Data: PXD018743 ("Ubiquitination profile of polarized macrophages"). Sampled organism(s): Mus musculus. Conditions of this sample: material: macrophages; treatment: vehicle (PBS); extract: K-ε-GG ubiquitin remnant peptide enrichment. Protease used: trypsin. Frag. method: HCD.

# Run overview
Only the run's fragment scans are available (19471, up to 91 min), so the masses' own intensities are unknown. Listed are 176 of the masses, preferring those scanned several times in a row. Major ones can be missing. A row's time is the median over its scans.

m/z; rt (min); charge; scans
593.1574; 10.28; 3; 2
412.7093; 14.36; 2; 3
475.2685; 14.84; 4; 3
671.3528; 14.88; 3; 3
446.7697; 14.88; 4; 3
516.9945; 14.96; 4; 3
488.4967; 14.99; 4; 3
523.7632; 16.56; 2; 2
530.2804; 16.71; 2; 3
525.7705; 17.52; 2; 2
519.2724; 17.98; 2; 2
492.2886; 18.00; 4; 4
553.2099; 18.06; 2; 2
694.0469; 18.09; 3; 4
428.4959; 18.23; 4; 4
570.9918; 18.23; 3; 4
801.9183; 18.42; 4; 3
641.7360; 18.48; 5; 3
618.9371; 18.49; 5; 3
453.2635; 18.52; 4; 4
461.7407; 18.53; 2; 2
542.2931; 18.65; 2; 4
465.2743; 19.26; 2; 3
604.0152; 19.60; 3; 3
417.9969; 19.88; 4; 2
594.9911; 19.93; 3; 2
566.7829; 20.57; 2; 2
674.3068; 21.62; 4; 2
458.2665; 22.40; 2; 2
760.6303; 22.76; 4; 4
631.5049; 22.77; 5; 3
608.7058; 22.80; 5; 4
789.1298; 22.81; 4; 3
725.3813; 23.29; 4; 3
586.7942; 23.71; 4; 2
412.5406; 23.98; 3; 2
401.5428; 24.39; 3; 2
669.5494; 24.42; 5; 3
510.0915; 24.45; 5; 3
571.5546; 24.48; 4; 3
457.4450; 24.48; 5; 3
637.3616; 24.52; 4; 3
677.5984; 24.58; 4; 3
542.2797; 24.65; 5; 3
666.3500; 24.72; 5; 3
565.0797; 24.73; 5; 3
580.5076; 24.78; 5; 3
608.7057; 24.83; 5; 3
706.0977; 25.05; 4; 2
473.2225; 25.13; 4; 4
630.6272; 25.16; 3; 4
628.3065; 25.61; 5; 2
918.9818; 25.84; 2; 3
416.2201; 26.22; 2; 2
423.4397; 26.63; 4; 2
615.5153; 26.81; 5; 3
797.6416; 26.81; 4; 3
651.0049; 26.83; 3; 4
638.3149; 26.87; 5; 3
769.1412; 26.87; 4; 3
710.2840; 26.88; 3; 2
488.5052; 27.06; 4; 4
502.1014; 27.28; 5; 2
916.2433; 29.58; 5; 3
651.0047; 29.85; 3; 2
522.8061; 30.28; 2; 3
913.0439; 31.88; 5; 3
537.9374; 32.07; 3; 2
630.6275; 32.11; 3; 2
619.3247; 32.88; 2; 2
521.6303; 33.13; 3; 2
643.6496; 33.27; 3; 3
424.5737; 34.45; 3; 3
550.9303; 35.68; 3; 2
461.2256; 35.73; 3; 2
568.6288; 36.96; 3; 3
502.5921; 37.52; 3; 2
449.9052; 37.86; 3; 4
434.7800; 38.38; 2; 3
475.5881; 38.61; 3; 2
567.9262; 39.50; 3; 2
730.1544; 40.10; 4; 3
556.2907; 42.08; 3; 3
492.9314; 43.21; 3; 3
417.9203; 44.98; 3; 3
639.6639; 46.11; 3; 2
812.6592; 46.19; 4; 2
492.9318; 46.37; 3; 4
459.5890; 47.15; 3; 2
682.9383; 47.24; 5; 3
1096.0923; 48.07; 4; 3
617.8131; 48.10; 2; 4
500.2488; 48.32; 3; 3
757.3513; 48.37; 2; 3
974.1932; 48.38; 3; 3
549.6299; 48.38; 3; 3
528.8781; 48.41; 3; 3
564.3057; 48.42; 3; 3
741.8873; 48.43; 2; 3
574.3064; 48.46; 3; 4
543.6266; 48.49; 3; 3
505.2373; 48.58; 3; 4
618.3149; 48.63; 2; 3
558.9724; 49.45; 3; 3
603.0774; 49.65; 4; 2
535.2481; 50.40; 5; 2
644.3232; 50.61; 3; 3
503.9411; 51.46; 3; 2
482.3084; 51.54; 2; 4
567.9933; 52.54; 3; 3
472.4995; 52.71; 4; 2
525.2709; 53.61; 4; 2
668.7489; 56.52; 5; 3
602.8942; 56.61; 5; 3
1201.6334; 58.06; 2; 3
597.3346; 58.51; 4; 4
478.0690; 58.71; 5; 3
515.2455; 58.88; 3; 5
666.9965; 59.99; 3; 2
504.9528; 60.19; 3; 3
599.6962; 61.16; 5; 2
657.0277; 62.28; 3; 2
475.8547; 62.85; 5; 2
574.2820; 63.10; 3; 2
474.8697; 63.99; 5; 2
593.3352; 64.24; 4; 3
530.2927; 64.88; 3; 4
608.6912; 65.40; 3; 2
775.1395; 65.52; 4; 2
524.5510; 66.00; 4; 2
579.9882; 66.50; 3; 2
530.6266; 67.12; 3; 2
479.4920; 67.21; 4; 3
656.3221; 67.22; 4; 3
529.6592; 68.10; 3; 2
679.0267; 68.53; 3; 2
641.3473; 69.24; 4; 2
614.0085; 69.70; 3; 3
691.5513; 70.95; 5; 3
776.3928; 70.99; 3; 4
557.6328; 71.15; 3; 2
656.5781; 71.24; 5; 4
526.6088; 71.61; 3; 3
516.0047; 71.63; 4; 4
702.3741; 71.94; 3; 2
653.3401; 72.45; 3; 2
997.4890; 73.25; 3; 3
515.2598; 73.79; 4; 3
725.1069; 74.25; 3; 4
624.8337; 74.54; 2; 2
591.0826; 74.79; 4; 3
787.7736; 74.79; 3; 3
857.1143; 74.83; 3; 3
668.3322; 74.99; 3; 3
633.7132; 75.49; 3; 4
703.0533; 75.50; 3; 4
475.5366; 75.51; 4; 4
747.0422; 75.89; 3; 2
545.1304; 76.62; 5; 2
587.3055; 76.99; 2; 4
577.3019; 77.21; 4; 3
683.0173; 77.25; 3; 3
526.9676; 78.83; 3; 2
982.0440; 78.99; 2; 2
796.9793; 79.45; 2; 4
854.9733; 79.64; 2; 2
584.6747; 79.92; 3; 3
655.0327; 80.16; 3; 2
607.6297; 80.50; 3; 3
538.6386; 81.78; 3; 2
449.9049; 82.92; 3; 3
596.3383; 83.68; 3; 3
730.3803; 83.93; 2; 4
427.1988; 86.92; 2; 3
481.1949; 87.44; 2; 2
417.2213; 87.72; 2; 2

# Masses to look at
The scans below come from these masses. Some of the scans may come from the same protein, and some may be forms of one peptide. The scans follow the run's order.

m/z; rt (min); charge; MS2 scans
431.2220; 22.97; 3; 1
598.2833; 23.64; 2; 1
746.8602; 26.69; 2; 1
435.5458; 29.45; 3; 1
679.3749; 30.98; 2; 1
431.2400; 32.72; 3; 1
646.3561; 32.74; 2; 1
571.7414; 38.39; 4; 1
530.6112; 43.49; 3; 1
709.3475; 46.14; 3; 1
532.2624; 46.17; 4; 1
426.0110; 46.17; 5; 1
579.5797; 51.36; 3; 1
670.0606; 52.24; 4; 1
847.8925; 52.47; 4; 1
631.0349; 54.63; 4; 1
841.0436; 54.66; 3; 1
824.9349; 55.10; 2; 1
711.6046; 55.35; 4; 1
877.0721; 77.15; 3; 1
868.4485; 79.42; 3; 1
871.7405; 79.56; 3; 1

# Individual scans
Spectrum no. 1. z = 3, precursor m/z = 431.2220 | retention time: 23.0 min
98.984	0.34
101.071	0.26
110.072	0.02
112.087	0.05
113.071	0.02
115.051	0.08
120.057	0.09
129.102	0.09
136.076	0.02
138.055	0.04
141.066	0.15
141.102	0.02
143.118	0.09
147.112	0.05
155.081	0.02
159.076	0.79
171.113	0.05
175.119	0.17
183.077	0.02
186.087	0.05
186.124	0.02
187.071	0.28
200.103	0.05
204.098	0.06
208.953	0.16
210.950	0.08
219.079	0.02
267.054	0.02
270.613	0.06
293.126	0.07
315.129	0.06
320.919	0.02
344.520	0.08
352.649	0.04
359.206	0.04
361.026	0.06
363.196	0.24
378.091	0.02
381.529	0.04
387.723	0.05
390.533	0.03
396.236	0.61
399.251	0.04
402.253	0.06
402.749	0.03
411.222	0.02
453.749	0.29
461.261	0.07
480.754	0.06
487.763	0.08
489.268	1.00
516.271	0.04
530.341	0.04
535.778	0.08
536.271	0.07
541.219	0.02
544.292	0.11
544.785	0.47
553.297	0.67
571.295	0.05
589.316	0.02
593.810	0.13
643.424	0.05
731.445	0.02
Peak assignments: 175.119 [y1 +R], 396.236 [y5++], 453.749 [y6++ +D], 489.268 [y7++ +A], 553.297 [y8++ +Q], 187.071 [b2 +DA], 315.129 [b3 +Q], 461.261 [y3-NH3], 387.723 [y5-NH3++], 480.754 [y7-NH3++], 544.292 [y8-H2O++], 544.785 [y8-NH3++], 159.076 [a2], 200.103 [int(AQ)], 101.071 [imm(Q)], 112.087 [imm(R-NH3)]
Top candidate: DAQADAK(gg)FRR (leaning, 80%)

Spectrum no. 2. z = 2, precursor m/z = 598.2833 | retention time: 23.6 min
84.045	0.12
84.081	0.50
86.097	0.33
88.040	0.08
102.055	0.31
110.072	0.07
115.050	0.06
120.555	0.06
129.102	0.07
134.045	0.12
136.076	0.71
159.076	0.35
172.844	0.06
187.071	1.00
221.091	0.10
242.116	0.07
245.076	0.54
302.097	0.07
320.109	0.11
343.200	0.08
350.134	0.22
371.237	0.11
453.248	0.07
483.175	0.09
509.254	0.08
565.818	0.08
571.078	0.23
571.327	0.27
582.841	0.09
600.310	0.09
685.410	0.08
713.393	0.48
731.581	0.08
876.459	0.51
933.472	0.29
Peak assignments: 134.045 [y1 +D], 320.109 [y3 +GE], 483.175 [y4 +Y], 371.237 [b2 +KK(gg)], 600.310 [b4 +ND], 713.393 [b5 +I], 876.459 [b6 +Y], 933.472 [b7 +G], 245.076 [y2-H2O], 302.097 [y3-H2O], 159.076 [int(GE-CO)], 187.071 [int(GE)], 221.091 [int(YG)], 350.134 [int(YGE)], 84.045 [imm(E-H2O)], 84.081 [imm(K-NH3)], 86.097 [imm(L/I)], 88.040 [imm(D)], 102.055 [imm(E)], 136.076 [imm(Y)]
Top candidate: KK(gg)NDIYGED (fairly confident, 85%); K(gg)KNDIYGED (doubtful, 10%)
Same sequence; the site is what is uncertain.

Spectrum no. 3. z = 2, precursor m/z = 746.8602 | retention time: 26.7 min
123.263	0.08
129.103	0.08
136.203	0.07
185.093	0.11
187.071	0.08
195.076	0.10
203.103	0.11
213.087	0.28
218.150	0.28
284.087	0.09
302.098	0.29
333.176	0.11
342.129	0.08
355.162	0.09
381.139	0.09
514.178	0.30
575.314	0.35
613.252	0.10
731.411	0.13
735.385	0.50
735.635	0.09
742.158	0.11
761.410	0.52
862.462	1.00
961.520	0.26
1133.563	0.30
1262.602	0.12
Peak assignments: 218.150 [y2 +AK], 333.176 [y3 +D], 575.314 [y4 +K(gg)], 761.410 [y6 +SV], 862.462 [y7 +T], 961.520 [y8 +V], 1133.563 [y10 +GD], 1262.602 [y11 +E], 129.103 [y1-H2O], 213.087 [b2-H2O], 342.129 [b3-H2O], 514.178 [b5-H2O], 613.252 [b6-H2O], 203.103 [a2], 187.071 [int(EG)], 284.087 [int(EGD-H2O)], 302.098 [int(EGD)]
Top candidate: ETEGDVTSVK(gg)DAK (confident, 99%)

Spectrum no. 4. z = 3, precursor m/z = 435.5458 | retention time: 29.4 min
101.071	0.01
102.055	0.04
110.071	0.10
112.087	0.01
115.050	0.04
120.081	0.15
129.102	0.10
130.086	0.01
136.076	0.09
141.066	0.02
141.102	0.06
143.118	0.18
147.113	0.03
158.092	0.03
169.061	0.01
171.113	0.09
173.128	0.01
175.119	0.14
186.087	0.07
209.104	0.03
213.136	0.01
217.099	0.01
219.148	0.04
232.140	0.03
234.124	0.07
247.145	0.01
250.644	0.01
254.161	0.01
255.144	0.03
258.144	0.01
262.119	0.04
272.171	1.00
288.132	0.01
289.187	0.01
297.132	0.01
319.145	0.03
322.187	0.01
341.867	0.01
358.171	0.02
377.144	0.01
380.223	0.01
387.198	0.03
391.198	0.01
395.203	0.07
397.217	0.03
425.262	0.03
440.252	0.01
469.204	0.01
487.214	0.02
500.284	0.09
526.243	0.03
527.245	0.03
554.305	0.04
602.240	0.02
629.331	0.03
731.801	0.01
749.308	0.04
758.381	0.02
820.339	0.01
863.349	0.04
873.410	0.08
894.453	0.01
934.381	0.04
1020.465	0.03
Peak assignments: 175.119 [y1 +R], 272.171 [y2 +P], 387.198 [y3 +D], 629.331 [y4 +K(gg)], 758.381 [y5 +E], 873.410 [y6 +D], 1020.465 [y7 +F], 171.113 [b2 +VA], 158.092 [y1-NH3], 254.161 [y2-H2O], 255.144 [y2-NH3], 143.118 [a2], 186.087 [int(AN)], 234.124 [int(NF-CO)], 262.119 [int(NF)], 358.171 [int(K(gg)D)], 377.144 [int(NFD)], 469.204 [int(DEK(gg)-H2O)], 487.214 [int(DEK(gg))], 602.240 [int(DEK(gg)D)], 102.055 [imm(E)], 112.087 [imm(R-NH3)], 120.081 [imm(F)]
Top candidate: VANFDEK(gg)DPR (confident, 99%)

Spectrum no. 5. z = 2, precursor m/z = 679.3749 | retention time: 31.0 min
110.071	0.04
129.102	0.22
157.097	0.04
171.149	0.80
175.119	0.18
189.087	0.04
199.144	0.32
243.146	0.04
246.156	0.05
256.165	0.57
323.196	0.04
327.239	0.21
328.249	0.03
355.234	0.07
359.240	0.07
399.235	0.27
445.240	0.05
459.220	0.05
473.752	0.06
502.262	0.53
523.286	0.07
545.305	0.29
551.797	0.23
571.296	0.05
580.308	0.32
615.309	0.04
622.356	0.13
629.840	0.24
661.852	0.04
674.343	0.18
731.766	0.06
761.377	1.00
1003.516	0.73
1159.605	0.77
Peak assignments: 175.119 [y1 +R], 246.156 [y2 +A], 359.240 [y3 +I], 545.305 [y5 +GE], 674.343 [y6 +E], 761.377 [y7 +S], 1003.516 [y8 +K(gg)], 502.262 [y8++], 551.797 [y9++ +V], 1159.605 [y10 +G], 580.308 [y10++], 629.840 [y11++ +V], 199.144 [b2 +VV], 256.165 [b3 +G], 355.234 [b4 +V], 571.296 [y10-H2O++], 171.149 [a2], 327.239 [a4], 129.102 [int(VG-CO)], 157.097 [int(VG)], 399.235 [int(GVK(gg))], 459.220 [int(K(gg)SE)]
Top candidate: VVGVK(gg)SEGEIAR (confident, 99%)

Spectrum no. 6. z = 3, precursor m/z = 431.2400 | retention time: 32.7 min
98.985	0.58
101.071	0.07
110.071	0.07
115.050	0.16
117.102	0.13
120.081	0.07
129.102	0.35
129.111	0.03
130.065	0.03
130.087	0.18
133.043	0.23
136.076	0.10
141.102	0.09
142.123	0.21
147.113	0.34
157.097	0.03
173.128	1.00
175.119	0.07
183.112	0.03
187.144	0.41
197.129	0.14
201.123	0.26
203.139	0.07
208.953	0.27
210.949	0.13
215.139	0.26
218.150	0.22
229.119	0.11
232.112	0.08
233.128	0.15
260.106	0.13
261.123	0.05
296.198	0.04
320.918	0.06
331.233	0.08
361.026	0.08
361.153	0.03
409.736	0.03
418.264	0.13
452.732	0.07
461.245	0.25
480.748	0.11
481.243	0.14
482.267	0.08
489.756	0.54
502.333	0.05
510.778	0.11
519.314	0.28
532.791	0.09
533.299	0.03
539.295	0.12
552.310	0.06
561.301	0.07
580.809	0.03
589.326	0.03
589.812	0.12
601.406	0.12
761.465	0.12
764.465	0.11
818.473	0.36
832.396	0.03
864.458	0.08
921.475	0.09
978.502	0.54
Peak assignments: 147.113 [y1 +K], 218.150 [y2 +A], 331.233 [y3 +L], 418.264 [y4 +S], 519.314 [y5 +T], 818.473 [y7 +GK(gg)], 409.736 [y7++], 978.502 [y8 +C(cam)], 489.756 [y8++], 539.295 [y9++ +V], 589.812 [y10++ +T], 215.139 [b2 +IT], 481.243 [b8++], 129.102 [y1-H2O], 130.087 [y1-NH3], 201.123 [y2-NH3], 480.748 [y8-H2O++], 580.809 [y10-H2O++], 197.129 [b2-H2O], 296.198 [b3-H2O], 187.144 [a2], 232.112 [int(VC(cam)-CO)], 260.106 [int(VC(cam))], 361.153 [int(TVC(cam))], 133.043 [imm(C(cam))]
Top candidate: ITVC(cam)GK(gg)TSLAK (confident, 99%)

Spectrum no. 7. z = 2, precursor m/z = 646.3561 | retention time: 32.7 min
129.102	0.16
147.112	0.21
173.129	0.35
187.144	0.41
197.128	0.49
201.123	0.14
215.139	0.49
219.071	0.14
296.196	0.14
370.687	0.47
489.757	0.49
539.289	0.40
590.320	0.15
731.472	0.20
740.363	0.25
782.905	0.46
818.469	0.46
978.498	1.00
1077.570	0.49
Same neutral mass as scan 6, in a different charge state and at about the same time. Shared peaks include scan 6's b2, y1, y7, y8, y8++ and y9++.
Peak assignments: 147.112 [y1 +K], 818.469 [y7], 978.498 [y8 +C(cam)], 489.757 [y8++], 1077.570 [y9 +V], 539.289 [y9++], 215.139 [b2 +IT], 129.102 [y1-H2O], 201.123 [y2-NH3], 197.128 [b2-H2O], 296.196 [b3-H2O], 187.144 [a2]
Top candidate: ITVC(cam)GK(gg)TSLAK (fairly confident, 90%)

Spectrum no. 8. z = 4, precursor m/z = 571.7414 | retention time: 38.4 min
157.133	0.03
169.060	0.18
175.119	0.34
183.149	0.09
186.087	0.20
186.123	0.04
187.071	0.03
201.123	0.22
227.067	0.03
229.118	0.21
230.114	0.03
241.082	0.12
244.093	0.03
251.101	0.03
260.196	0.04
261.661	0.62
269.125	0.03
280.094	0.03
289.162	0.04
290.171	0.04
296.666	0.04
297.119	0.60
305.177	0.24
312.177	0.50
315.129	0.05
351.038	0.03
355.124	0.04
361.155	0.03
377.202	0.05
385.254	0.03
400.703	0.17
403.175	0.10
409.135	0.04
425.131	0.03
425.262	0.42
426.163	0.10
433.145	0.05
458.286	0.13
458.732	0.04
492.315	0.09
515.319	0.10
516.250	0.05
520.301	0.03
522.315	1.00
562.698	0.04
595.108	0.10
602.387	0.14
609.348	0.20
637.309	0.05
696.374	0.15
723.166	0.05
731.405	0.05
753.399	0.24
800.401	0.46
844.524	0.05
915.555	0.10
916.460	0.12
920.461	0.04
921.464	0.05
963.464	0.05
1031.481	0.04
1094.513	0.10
Peak assignments: none
Top candidate: none found

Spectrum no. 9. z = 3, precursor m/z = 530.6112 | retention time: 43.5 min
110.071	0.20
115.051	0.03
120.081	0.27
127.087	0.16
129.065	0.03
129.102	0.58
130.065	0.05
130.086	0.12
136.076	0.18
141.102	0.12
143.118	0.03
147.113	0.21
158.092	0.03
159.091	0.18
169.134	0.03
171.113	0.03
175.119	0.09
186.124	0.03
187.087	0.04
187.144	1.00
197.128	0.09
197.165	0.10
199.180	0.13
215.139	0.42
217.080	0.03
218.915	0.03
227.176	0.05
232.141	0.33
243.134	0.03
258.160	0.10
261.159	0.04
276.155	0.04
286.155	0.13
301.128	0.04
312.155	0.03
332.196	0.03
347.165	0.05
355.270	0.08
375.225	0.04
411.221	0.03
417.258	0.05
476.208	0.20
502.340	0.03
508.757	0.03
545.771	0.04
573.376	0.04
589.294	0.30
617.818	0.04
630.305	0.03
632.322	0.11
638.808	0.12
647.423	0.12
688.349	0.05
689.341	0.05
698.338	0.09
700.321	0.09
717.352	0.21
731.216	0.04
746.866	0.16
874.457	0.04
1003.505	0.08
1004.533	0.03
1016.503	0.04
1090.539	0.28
Peak assignments: 147.113 [y1 +K], 276.155 [y2 +E], 375.225 [y3 +V], 632.322 [y5 +EQ], 874.457 [y6 +K(gg)], 1003.505 [y7 +E], 1090.539 [y8 +S], 545.771 [y8++], 638.808 [y9++ +W], 688.349 [y10++ +V], 215.139 [b2 +TL], 129.102 [y1-H2O], 130.086 [y1-NH3], 630.305 [y9-NH3++], 197.128 [b2-H2O], 187.144 [a2], 159.091 [imm(W)]
Top candidate: TLVWSEK(gg)EQVEK (confident, 99%)

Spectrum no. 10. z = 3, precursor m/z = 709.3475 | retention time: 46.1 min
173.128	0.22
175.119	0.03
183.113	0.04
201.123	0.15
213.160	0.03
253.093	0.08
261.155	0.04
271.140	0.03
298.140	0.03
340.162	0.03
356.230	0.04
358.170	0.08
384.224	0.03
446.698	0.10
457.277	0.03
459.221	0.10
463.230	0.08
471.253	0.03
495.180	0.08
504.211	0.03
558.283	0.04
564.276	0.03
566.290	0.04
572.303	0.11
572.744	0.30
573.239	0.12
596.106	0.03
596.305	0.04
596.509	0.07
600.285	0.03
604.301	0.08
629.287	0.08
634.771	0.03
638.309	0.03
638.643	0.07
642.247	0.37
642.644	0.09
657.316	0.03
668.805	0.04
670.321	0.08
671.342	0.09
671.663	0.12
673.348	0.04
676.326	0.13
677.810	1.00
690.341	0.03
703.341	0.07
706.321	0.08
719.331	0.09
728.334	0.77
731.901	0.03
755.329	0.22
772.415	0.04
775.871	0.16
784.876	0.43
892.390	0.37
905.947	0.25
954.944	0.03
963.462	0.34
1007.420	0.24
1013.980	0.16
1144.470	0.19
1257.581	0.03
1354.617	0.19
Peak assignments: 175.119 [y1 +R], 495.180 [y3 +C(cam)C(cam)], 642.247 [y4 +F], 755.329 [y5 +I], 892.390 [y6 +H], 446.698 [y6++], 1007.420 [y7 +D], 504.211 [y7++], 1144.470 [y8 +H], 572.744 [y8++], 629.287 [y9++ +I], 1354.617 [y10 +P], 677.810 [y10++], 728.334 [y11++ +T], 784.876 [y12++ +L], 905.947 [y13++ +K(gg)], 604.301 [y13+++], 963.462 [y14++ +D], 642.644 [y14+++], 1013.980 [y15++ +T], 676.326 [y15+++], 201.123 [b2 +VT], 558.283 [b4 +DK(gg)], 772.415 [b6 +LT], 668.805 [y10-H2O++], 719.331 [y11-H2O++], 775.871 [y12-H2O++], 954.944 [y14-NH3++], 183.113 [b2-H2O], 298.140 [b3-H2O], 173.128 [a2], 703.341 [precursor-H2O+++], 253.093 [int(HD)], 356.230 [int(K(gg)L)], 358.170 [int(DK(gg))], 457.277 [int(K(gg)LT)], 459.221 [int(TDK(gg))], 463.230 [int(PIHD)], 471.253 [int(DK(gg)L)], 572.303 [int(TDK(gg)L)], 600.285 [int(PIHDH)]
Top candidate: VTDK(gg)LTPIHDHIFC(cam)C(cam)R (confident, 99%)

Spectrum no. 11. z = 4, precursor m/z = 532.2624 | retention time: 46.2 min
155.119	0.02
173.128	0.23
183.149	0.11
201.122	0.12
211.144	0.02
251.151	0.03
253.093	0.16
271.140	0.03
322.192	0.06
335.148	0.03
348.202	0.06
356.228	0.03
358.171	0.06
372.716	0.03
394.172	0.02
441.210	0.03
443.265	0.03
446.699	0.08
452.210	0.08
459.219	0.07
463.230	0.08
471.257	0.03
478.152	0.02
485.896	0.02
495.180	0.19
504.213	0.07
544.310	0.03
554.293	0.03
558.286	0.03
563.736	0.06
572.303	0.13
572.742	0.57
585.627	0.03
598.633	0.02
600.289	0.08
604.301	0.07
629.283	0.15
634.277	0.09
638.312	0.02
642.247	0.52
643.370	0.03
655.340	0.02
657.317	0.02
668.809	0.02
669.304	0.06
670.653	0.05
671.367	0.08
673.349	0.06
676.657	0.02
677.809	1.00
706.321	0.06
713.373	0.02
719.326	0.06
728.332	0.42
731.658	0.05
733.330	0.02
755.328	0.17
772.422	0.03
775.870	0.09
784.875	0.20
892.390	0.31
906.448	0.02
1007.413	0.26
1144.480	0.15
Same neutral mass as scan 10, in a different charge state and at about the same time. Recurring here: that scan's y7++, y8, y8++, y9++, y10++, y11++, y12++ and y13+++.
Peak assignments: 335.148 [y2 +C(cam)R], 495.180 [y3 +C(cam)], 642.247 [y4 +F], 755.328 [y5 +I], 892.390 [y6 +H], 446.699 [y6++], 1007.413 [y7 +D], 504.213 [y7++], 1144.480 [y8 +H], 572.742 [y8++], 629.283 [y9++ +I], 677.809 [y10++ +P], 452.210 [y10+++], 728.332 [y11++ +T], 485.896 [y11+++], 784.875 [y12++ +L], 604.301 [y13+++ +K(gg)], 201.122 [b2 +VT], 558.286 [b4 +DK(gg)], 671.367 [b5 +L], 772.422 [b6 +T], 478.152 [y3-NH3], 563.736 [y8-H2O++], 668.809 [y10-H2O++], 669.304 [y10-NH3++], 719.326 [y11-H2O++], 775.870 [y12-H2O++], 173.128 [a2], 183.149 [int(PI-CO)], 211.144 [int(PI)], 251.151 [int(IH)], 253.093 [int(HD)], 348.202 [int(PIH)], 356.228 [int(K(gg)L)], 358.171 [int(DK(gg))], 441.210 [int(TDK(gg)-H2O)], 459.219 [int(TDK(gg))], 463.230 [int(PIHD)], 471.257 [int(DK(gg)L)], 572.303 [int(TDK(gg)L)], 600.289 [int(PIHDH)], 713.373 [int(PIHDHI)]
Top candidate: VTDK(gg)LTPIHDHIFC(cam)C(cam)R (confident, 99%)

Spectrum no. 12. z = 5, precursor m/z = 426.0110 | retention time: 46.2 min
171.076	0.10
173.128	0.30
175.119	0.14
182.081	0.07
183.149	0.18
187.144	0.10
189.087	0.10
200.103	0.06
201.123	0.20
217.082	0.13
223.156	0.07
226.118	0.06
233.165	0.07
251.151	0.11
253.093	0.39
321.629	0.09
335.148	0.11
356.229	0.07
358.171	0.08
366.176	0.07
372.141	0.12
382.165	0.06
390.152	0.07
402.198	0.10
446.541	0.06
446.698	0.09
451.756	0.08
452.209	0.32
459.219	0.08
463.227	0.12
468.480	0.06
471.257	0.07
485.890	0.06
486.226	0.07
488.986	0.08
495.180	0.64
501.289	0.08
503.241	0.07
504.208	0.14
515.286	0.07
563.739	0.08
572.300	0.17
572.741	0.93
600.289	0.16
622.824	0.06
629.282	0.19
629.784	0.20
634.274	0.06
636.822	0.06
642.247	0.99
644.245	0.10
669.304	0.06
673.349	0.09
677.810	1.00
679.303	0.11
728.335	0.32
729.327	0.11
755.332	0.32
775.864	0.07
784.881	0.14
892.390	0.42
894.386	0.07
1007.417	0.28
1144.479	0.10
Same neutral mass as scan 11, in a different charge state and at about the same time. Shared peaks include scan 11's y8, y8++, y9++, y10++, y10+++, y11++, y11+++ and y12++.
Peak assignments: 175.119 [y1 +R], 335.148 [y2 +C(cam)], 495.180 [y3 +C(cam)], 642.247 [y4 +F], 321.629 [y4++], 755.332 [y5 +I], 892.390 [y6 +H], 446.698 [y6++], 1007.417 [y7 +D], 504.208 [y7++], 1144.479 [y8 +H], 572.741 [y8++], 382.165 [y8+++], 629.282 [y9++ +I], 677.810 [y10++ +P], 452.209 [y10+++], 728.335 [y11++ +T], 485.890 [y11+++], 784.881 [y12++ +L], 201.123 [b2 +VT], 563.739 [y8-H2O++], 775.864 [y12-H2O++], 173.128 [a2], 189.087 [int(TD-CO)], 217.082 [int(TD)], 223.156 [int(IH-CO)], 251.151 [int(IH)], 253.093 [int(HD)], 356.229 [int(K(gg)L)], 358.171 [int(DK(gg))], 366.176 [int(IHD)], 390.152 [int(HDH)], 459.219 [int(TDK(gg))], 463.227 [int(PIHD)], 471.257 [int(DK(gg)L)], 572.300 [int(TDK(gg)L)], 600.289 [int(PIHDH)], 486.226 [y11+++ 13C], 629.784 [y9++ 13C]
Top candidate: VTDK(gg)LTPIHDHIFC(cam)C(cam)R (confident, 99%)

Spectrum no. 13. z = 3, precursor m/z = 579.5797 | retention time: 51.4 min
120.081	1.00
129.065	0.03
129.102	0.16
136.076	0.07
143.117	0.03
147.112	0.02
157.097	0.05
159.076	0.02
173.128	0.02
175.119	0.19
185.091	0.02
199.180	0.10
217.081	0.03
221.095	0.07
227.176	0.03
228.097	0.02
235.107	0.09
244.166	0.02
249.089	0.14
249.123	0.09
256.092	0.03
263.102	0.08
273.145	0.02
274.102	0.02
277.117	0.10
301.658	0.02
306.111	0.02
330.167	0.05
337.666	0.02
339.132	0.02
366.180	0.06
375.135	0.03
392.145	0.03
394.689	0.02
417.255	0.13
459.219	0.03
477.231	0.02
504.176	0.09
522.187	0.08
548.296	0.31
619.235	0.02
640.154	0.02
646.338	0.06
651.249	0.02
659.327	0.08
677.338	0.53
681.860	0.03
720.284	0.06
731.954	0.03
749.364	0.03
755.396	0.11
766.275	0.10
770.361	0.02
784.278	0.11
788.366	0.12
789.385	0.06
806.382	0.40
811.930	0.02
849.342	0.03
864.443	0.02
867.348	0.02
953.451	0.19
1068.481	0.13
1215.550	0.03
Peak assignments: 175.119 [y1 +R], 417.255 [y2 +K(gg)], 548.296 [y3 +M], 677.338 [y4 +E], 806.382 [y5 +E], 953.451 [y6 +F], 477.231 [y6++], 1068.481 [y7 +D], 1215.550 [y8 +F], 249.089 [b2 +M(ox)T], 306.111 [b3 +G], 522.187 [b5 +SE], 784.278 [b7 +FD], 659.327 [y4-H2O], 330.167 [y4-H2O++], 788.366 [y5-H2O], 394.689 [y5-H2O++], 185.091 [b2-CH4SO], 375.135 [b4-H2O], 504.176 [b5-H2O], 651.249 [b6-H2O], 720.284 [b7-CH4SO], 766.275 [b7-H2O], 867.348 [b8-CH4SO], 221.095 [a2], 159.076 [int(TG)], 217.081 [int(SE)], 235.107 [int(FD-CO)], 249.123 [int(EF-CO)], 256.092 [int(GSE-H2O)], 263.102 [int(FD)], 274.102 [int(GSE)], 277.117 [int(EF)], 392.145 [int(EFD)], 120.081 [imm(F)]
Top candidate: M(ox)TGSEFDFEEMK(gg)R (confident, 99%)

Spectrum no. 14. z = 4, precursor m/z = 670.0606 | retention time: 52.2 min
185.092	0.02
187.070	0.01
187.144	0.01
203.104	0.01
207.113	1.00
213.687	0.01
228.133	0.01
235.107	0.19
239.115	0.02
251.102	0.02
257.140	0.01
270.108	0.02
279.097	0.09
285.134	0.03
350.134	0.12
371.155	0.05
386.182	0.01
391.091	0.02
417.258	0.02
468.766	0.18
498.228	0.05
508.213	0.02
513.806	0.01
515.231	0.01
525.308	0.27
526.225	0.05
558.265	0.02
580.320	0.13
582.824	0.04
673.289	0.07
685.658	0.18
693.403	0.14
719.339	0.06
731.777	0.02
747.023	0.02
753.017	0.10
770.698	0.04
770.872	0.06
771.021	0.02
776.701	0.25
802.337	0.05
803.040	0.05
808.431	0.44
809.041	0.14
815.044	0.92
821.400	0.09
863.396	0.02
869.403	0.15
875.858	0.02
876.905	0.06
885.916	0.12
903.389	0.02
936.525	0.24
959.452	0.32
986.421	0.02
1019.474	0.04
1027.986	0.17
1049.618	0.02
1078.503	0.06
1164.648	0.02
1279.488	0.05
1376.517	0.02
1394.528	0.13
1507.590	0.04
Peak assignments: 417.258 [y2 +K(gg)R], 580.320 [y3 +Y], 693.403 [y4 +I], 808.431 [y5 +D], 936.525 [y6 +K], 468.766 [y6++], 1049.618 [y7 +I], 525.308 [y7++], 582.824 [y8++ +D], 770.872 [y11++ +TC(cam)D], 821.400 [y12++ +T], 885.916 [y13++ +E], 959.452 [y14++ +F], 1027.986 [y15++ +H], 685.658 [y15+++], 1078.503 [y16++ +T], 719.339 [y16+++], 753.017 [y17+++ +T], 776.701 [y18+++ +A], 815.044 [y19+++ +D], 869.403 [y20+++ +Y], 235.107 [b2 +AY], 350.134 [b3 +D], 876.905 [y13-H2O++], 1019.474 [y15-NH3++], 207.113 [a2], 185.092 [int(TT-H2O)], 187.070 [int(DA)], 203.104 [int(TT)], 239.115 [int(TH)], 251.102 [int(YD-CO)], 257.140 [int(HF-CO)], 279.097 [int(YD)], 285.134 [int(HF)], 386.182 [int(THF)], 391.091 [int(C(cam)DD)]
Top candidate: AYDATTHFETTC(cam)DDIKDIYK(gg)R (confident, 99%)

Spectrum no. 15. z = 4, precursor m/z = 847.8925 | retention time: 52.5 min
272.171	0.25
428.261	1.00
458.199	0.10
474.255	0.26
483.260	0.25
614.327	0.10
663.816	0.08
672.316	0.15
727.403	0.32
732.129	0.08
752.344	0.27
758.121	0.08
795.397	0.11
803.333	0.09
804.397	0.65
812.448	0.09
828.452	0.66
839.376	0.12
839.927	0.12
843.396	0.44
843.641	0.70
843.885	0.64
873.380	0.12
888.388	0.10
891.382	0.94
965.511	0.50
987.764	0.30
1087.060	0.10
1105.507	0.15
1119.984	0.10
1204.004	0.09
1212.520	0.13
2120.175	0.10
Peak assignments: 428.261 [y4], 614.327 [y6 +AD], 727.403 [y7 +L], 828.452 [y8 +T], 965.511 [y9 +H], 483.260 [y9++], 804.397 [y15++], 458.199 [b4], 1105.507 [b8], 672.316 [b10++ +TH], 752.344 [b11++ +C(cam)], 891.382 [b13++ +YD], 1212.520 [b19++], 987.764 [b24+++], 474.255 [y9-H2O++], 795.397 [y15-H2O++], 663.816 [b10-NH3++], 1204.004 [b19-NH3++], 843.396 [precursor-H2O++++], 843.641 [precursor-NH3++++], 843.885 [precursor-NH3++++ 13C]
Top candidate: RGEDYLK(gg)ETHC(cam)YDPGSNTWHTLADGPVR (fairly confident, 90%)

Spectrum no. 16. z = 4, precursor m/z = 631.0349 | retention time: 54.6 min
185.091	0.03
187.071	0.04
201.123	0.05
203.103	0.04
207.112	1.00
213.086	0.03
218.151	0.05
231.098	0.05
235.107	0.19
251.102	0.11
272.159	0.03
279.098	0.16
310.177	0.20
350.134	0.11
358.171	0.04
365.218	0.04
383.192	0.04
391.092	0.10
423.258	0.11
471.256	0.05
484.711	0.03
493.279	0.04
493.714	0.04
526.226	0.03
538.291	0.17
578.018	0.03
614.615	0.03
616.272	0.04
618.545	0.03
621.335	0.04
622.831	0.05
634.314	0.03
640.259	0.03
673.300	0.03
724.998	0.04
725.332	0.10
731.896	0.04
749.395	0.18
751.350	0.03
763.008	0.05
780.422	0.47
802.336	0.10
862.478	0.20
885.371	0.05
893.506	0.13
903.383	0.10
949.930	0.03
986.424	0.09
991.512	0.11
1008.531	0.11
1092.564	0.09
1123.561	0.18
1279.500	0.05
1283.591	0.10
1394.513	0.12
Against scan 14, this peptide measures about 156.10 Da lighter. Recurring here: that scan's b2 and b3. Shifted by that mass, divided by the ion's charge: scan 14's y6 to 780.422 (y5 here), y7 to 893.506 (y6 here), y15++ to 949.930 (y14++ here), y19+++ to 763.008 (y18+++ here).
Peak assignments: 310.177 [y2 +YK], 423.258 [y3 +I], 538.291 [y4 +D], 780.422 [y5 +K(gg)], 893.506 [y6 +I], 1008.531 [y7 +D], 1123.561 [y8 +D], 1283.591 [y9 +C(cam)], 949.930 [y14++], 763.008 [y18+++], 235.107 [b2 +AY], 350.134 [b3 +D], 991.512 [y7-NH3], 207.112 [a2], 185.091 [int(TT-H2O)], 187.071 [int(DA)], 203.103 [int(TT)], 213.086 [int(ET-H2O)], 231.098 [int(ET)], 251.102 [int(YD-CO)], 279.098 [int(YD)], 358.171 [int(K(gg)D)], 391.092 [int(C(cam)DD)], 471.256 [int(DIK(gg))], 634.314 [int(K(gg)DIY)]
Top candidate: AYDATTHFETTC(cam)DDIK(gg)DIYK (confident, 99%)

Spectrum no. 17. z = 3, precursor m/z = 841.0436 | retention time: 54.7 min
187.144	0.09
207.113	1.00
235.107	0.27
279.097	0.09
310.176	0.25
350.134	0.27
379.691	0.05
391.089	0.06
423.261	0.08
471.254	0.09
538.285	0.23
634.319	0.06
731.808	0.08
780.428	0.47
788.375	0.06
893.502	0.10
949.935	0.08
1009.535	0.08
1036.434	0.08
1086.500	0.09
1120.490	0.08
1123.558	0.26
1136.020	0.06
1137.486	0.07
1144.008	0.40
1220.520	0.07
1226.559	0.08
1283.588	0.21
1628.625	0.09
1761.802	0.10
The same neutral mass as scan 16, in a different charge state and at about the same time. Shared peaks include that scan's y2, y3, y4, y5, y6, y8, y9 and y14++.
Peak assignments: 310.176 [y2 +YK], 423.261 [y3 +I], 538.285 [y4 +D], 780.428 [y5 +K(gg)], 893.502 [y6 +I], 1123.558 [y8 +DD], 1283.588 [y9 +C(cam)], 1761.802 [y13], 949.935 [y14++ +H], 1086.500 [y17++ +ATT], 1144.008 [y18++ +D], 235.107 [b2 +AY], 350.134 [b3 +D], 1036.434 [b9], 1137.486 [b10 +T], 1628.625 [b14], 1220.520 [b11-H2O], 207.113 [a2], 279.097 [int(YD)], 391.089 [int(C(cam)DD)], 471.254 [int(DIK(gg))], 634.319 [int(K(gg)DIY)]
Top candidate: AYDATTHFETTC(cam)DDIK(gg)DIYK (confident, 99%)

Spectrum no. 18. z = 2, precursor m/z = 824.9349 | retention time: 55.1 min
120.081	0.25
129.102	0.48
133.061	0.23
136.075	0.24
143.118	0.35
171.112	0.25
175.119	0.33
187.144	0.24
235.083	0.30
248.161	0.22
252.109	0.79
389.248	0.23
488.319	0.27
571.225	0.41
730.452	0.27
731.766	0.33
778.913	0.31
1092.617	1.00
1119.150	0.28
Peak assignments: 175.119 [y1 +R], 389.248 [y3 +LT], 488.319 [y4 +V], 730.452 [y5 +K(gg)], 1092.617 [y8 +NTF], 171.112 [b2 +AV], 143.118 [a2], 120.081 [imm(F)]
Top candidate: AVDDGVNTFK(gg)VLTR (fairly confident, 90%)

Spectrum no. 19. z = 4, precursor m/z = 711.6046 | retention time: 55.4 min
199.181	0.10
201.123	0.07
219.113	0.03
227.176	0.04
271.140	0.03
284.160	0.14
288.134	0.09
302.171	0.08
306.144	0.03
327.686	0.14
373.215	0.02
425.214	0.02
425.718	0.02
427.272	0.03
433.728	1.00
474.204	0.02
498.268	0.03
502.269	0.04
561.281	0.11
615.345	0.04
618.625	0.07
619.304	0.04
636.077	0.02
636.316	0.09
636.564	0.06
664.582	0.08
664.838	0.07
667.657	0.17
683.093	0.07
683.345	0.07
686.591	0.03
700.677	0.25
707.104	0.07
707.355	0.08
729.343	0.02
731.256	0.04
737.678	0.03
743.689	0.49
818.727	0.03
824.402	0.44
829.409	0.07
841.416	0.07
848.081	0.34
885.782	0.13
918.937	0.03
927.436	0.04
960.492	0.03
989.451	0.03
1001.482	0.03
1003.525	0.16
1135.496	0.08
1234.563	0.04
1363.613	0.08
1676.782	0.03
Peak assignments: 498.268 [y4], 327.686 [y5++ +R], 433.728 [y7++ +PD], 841.416 [y14++], 561.281 [y14+++], 927.436 [y16++ +GD], 618.625 [y16+++], 667.657 [y17+++ +F], 700.677 [y18+++ +V], 743.689 [y19+++ +E], 824.402 [y20+++ +K(gg)], 848.081 [y21+++ +A], 636.316 [y21++++], 885.782 [y22+++ +L], 664.582 [y22++++], 302.171 [b3 +TSL], 615.345 [b5 +AK(gg)], 425.214 [y7-NH3++], 918.937 [y16-NH3++], 284.160 [b3-H2O], 707.104 [precursor-H2O++++], 707.355 [precursor-NH3++++], 201.123 [int(SL)], 425.718 [y7-NH3++ 13C], 636.564 [y21++++ 13C], 664.838 [y22++++ 13C]
Top candidate: TSLAK(gg)EVFGDTLNESRDPDRPPER (fairly confident, 90%)

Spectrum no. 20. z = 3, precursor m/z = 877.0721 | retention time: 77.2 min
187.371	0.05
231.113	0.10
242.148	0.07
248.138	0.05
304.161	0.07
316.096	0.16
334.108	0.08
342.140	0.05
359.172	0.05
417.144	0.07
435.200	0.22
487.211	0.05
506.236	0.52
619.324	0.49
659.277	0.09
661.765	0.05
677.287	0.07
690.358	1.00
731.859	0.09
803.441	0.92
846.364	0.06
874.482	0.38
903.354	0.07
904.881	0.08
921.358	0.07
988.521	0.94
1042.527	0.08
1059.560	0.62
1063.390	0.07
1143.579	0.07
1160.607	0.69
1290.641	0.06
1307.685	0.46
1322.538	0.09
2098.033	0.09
Peak assignments: 304.161 [y2 +ER], 435.200 [y3 +M], 506.236 [y4 +A], 619.324 [y5 +L], 690.358 [y6 +A], 803.441 [y7 +L], 874.482 [y8 +A], 988.521 [y9 +N], 1059.560 [y10 +A], 1160.607 [y11 +T], 1307.685 [y12 +F], 334.108 [b3 +EGM(ox)], 677.287 [b5 +TK(gg)], 921.358 [b7 +DE], 1322.538 [b10 +C(cam)LQ], 661.765 [b10++], 1042.527 [y10-NH3], 1143.579 [y11-NH3], 1290.641 [y12-NH3], 316.096 [b3-H2O], 417.144 [b4-H2O], 659.277 [b5-H2O], 903.354 [b7-H2O], 1063.390 [b8-H2O], 904.881 [b15-H2O++], 242.148 [int(LQ)], 487.211 [int(K(gg)DE)]
Top candidate: EGM(ox)TK(gg)DEC(cam)LQFTANALALAMER (confident, 99%)

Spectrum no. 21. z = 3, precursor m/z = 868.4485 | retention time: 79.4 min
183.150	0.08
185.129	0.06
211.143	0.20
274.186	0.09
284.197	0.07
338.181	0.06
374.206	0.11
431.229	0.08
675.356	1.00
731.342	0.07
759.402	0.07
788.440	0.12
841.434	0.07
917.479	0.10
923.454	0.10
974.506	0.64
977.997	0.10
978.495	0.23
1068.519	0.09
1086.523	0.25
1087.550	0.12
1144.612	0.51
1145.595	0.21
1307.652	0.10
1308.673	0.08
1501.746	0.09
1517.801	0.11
Peak assignments: 675.356 [y6], 338.181 [y6++], 788.440 [y7 +L], 917.479 [y8 +E], 974.506 [y9 +G], 1144.612 [y11 +GL], 1307.652 [y12 +Y], 1517.801 [y14 +PL], 759.402 [y14++], 923.454 [b7], 1086.523 [b8 +Y], 1068.519 [b8-H2O], 183.150 [int(PL-CO)], 211.143 [int(PL)], 374.206 [int(PYL)], 431.229 [int(PLYG)]
Top candidate: YGK(gg)SPYLYPLYGLGELPQGFAR (fairly confident, 90%)

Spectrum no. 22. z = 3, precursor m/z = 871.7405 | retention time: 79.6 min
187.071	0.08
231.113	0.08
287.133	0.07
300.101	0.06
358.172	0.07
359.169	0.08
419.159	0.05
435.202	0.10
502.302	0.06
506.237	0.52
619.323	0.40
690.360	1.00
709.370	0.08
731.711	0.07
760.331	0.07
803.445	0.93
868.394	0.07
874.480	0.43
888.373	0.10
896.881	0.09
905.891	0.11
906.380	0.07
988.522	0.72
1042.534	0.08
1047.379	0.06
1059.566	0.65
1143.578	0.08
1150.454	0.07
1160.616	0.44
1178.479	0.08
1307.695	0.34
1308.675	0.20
Against scan 20, this peptide measures about 15.99 Da lighter. The peaks in common include that scan's y4, y5, y6, y7, y8, y9, y10 and y11.
Peak assignments: 435.202 [y3 +MER], 506.237 [y4 +A], 619.323 [y5 +L], 690.360 [y6 +A], 803.445 [y7 +L], 874.480 [y8 +A], 988.522 [y9 +N], 1059.566 [y10 +A], 1160.616 [y11 +T], 187.071 [b2 +EG], 419.159 [b4 +MT], 1178.479 [b9], 905.891 [b15++], 287.133 [y2-NH3], 1042.534 [y10-NH3], 1143.578 [y11-NH3], 709.370 [y13-H2O++], 300.101 [b3-H2O], 1047.379 [b8-H2O], 896.881 [b15-H2O++], 358.172 [int(K(gg)D)]
Top candidate: EGMTK(gg)DEC(cam)LQFTANALALAMER (confident, 99%)

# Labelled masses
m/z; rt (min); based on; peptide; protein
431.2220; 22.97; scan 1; DAQADAK(gg)FRR (uncertain); Kctd12, if the peptide is right
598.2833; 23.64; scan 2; KK(gg)NDIYGED (site uncertain); Gdi2
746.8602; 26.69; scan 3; ETEGDVTSVK(gg)DAK; Cct8
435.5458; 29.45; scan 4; VANFDEK(gg)DPR; Gdi2
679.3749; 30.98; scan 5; VVGVK(gg)SEGEIAR; Gdi2
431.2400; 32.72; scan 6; ITVC(cam)GK(gg)TSLAK; Kctd12
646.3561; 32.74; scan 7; ITVC(cam)GK(gg)TSLAK; Kctd12
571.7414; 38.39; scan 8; unlabelled; -
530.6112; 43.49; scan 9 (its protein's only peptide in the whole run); TLVWSEK(gg)EQVEK; Lta4h (rests on one peptide)
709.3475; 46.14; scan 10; VTDK(gg)LTPIHDHIFC(cam)C(cam)R; Psmb6
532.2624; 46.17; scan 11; VTDK(gg)LTPIHDHIFC(cam)C(cam)R; Psmb6
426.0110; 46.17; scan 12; VTDK(gg)LTPIHDHIFC(cam)C(cam)R; Psmb6
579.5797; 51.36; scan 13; M(ox)TGSEFDFEEMK(gg)R; Gdi2
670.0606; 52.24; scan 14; AYDATTHFETTC(cam)DDIKDIYK(gg)R; Gdi2
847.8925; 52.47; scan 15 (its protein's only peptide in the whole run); RGEDYLK(gg)ETHC(cam)YDPGSNTWHTLADGPVR; Klhl22 (rests on one peptide)
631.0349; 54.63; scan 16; AYDATTHFETTC(cam)DDIK(gg)DIYK; Gdi2
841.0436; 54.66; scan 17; AYDATTHFETTC(cam)DDIK(gg)DIYK; Gdi2
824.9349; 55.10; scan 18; AVDDGVNTFK(gg)VLTR; Cct8
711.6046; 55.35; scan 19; TSLAK(gg)EVFGDTLNESRDPDRPPER; Kctd12
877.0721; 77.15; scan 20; EGM(ox)TK(gg)DEC(cam)LQFTANALALAMER; Psmb6
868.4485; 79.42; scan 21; YGK(gg)SPYLYPLYGLGELPQGFAR; Gdi2 (or a close relative)
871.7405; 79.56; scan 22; EGMTK(gg)DEC(cam)LQFTANALALAMER; Psmb6

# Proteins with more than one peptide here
- Scans 2, 4, 5, 13, 14, 16, 17 and 21: 7 peptides of Rab GDP dissociation inhibitor beta (Gdi2, Q61598). These scans cover residues 147-156, 219-240, 265-276 and 403-445 of its 445 residues. 1 of the peptides could also come from a close relative.
- Scans 3 and 18: 2 peptides of T-complex protein 1 subunit theta (Cct8, P42932). These scans cover residues 226-238 and 391-404 of its 548 residues.
- Scans 6, 7 and 19: 2 peptides of BTB/POZ domain-containing protein KCTD12 (Kctd12, Q6WVG3). These scans cover residues 238-267 of its 327 residues. Scan 1 may belong here too.
- Scans 10, 11, 12, 20 and 22: 2 peptides of Proteasome subunit beta type-6 (Psmb6, Q60692). These scans cover residues 63-78 and 178-199 of its 238 residues.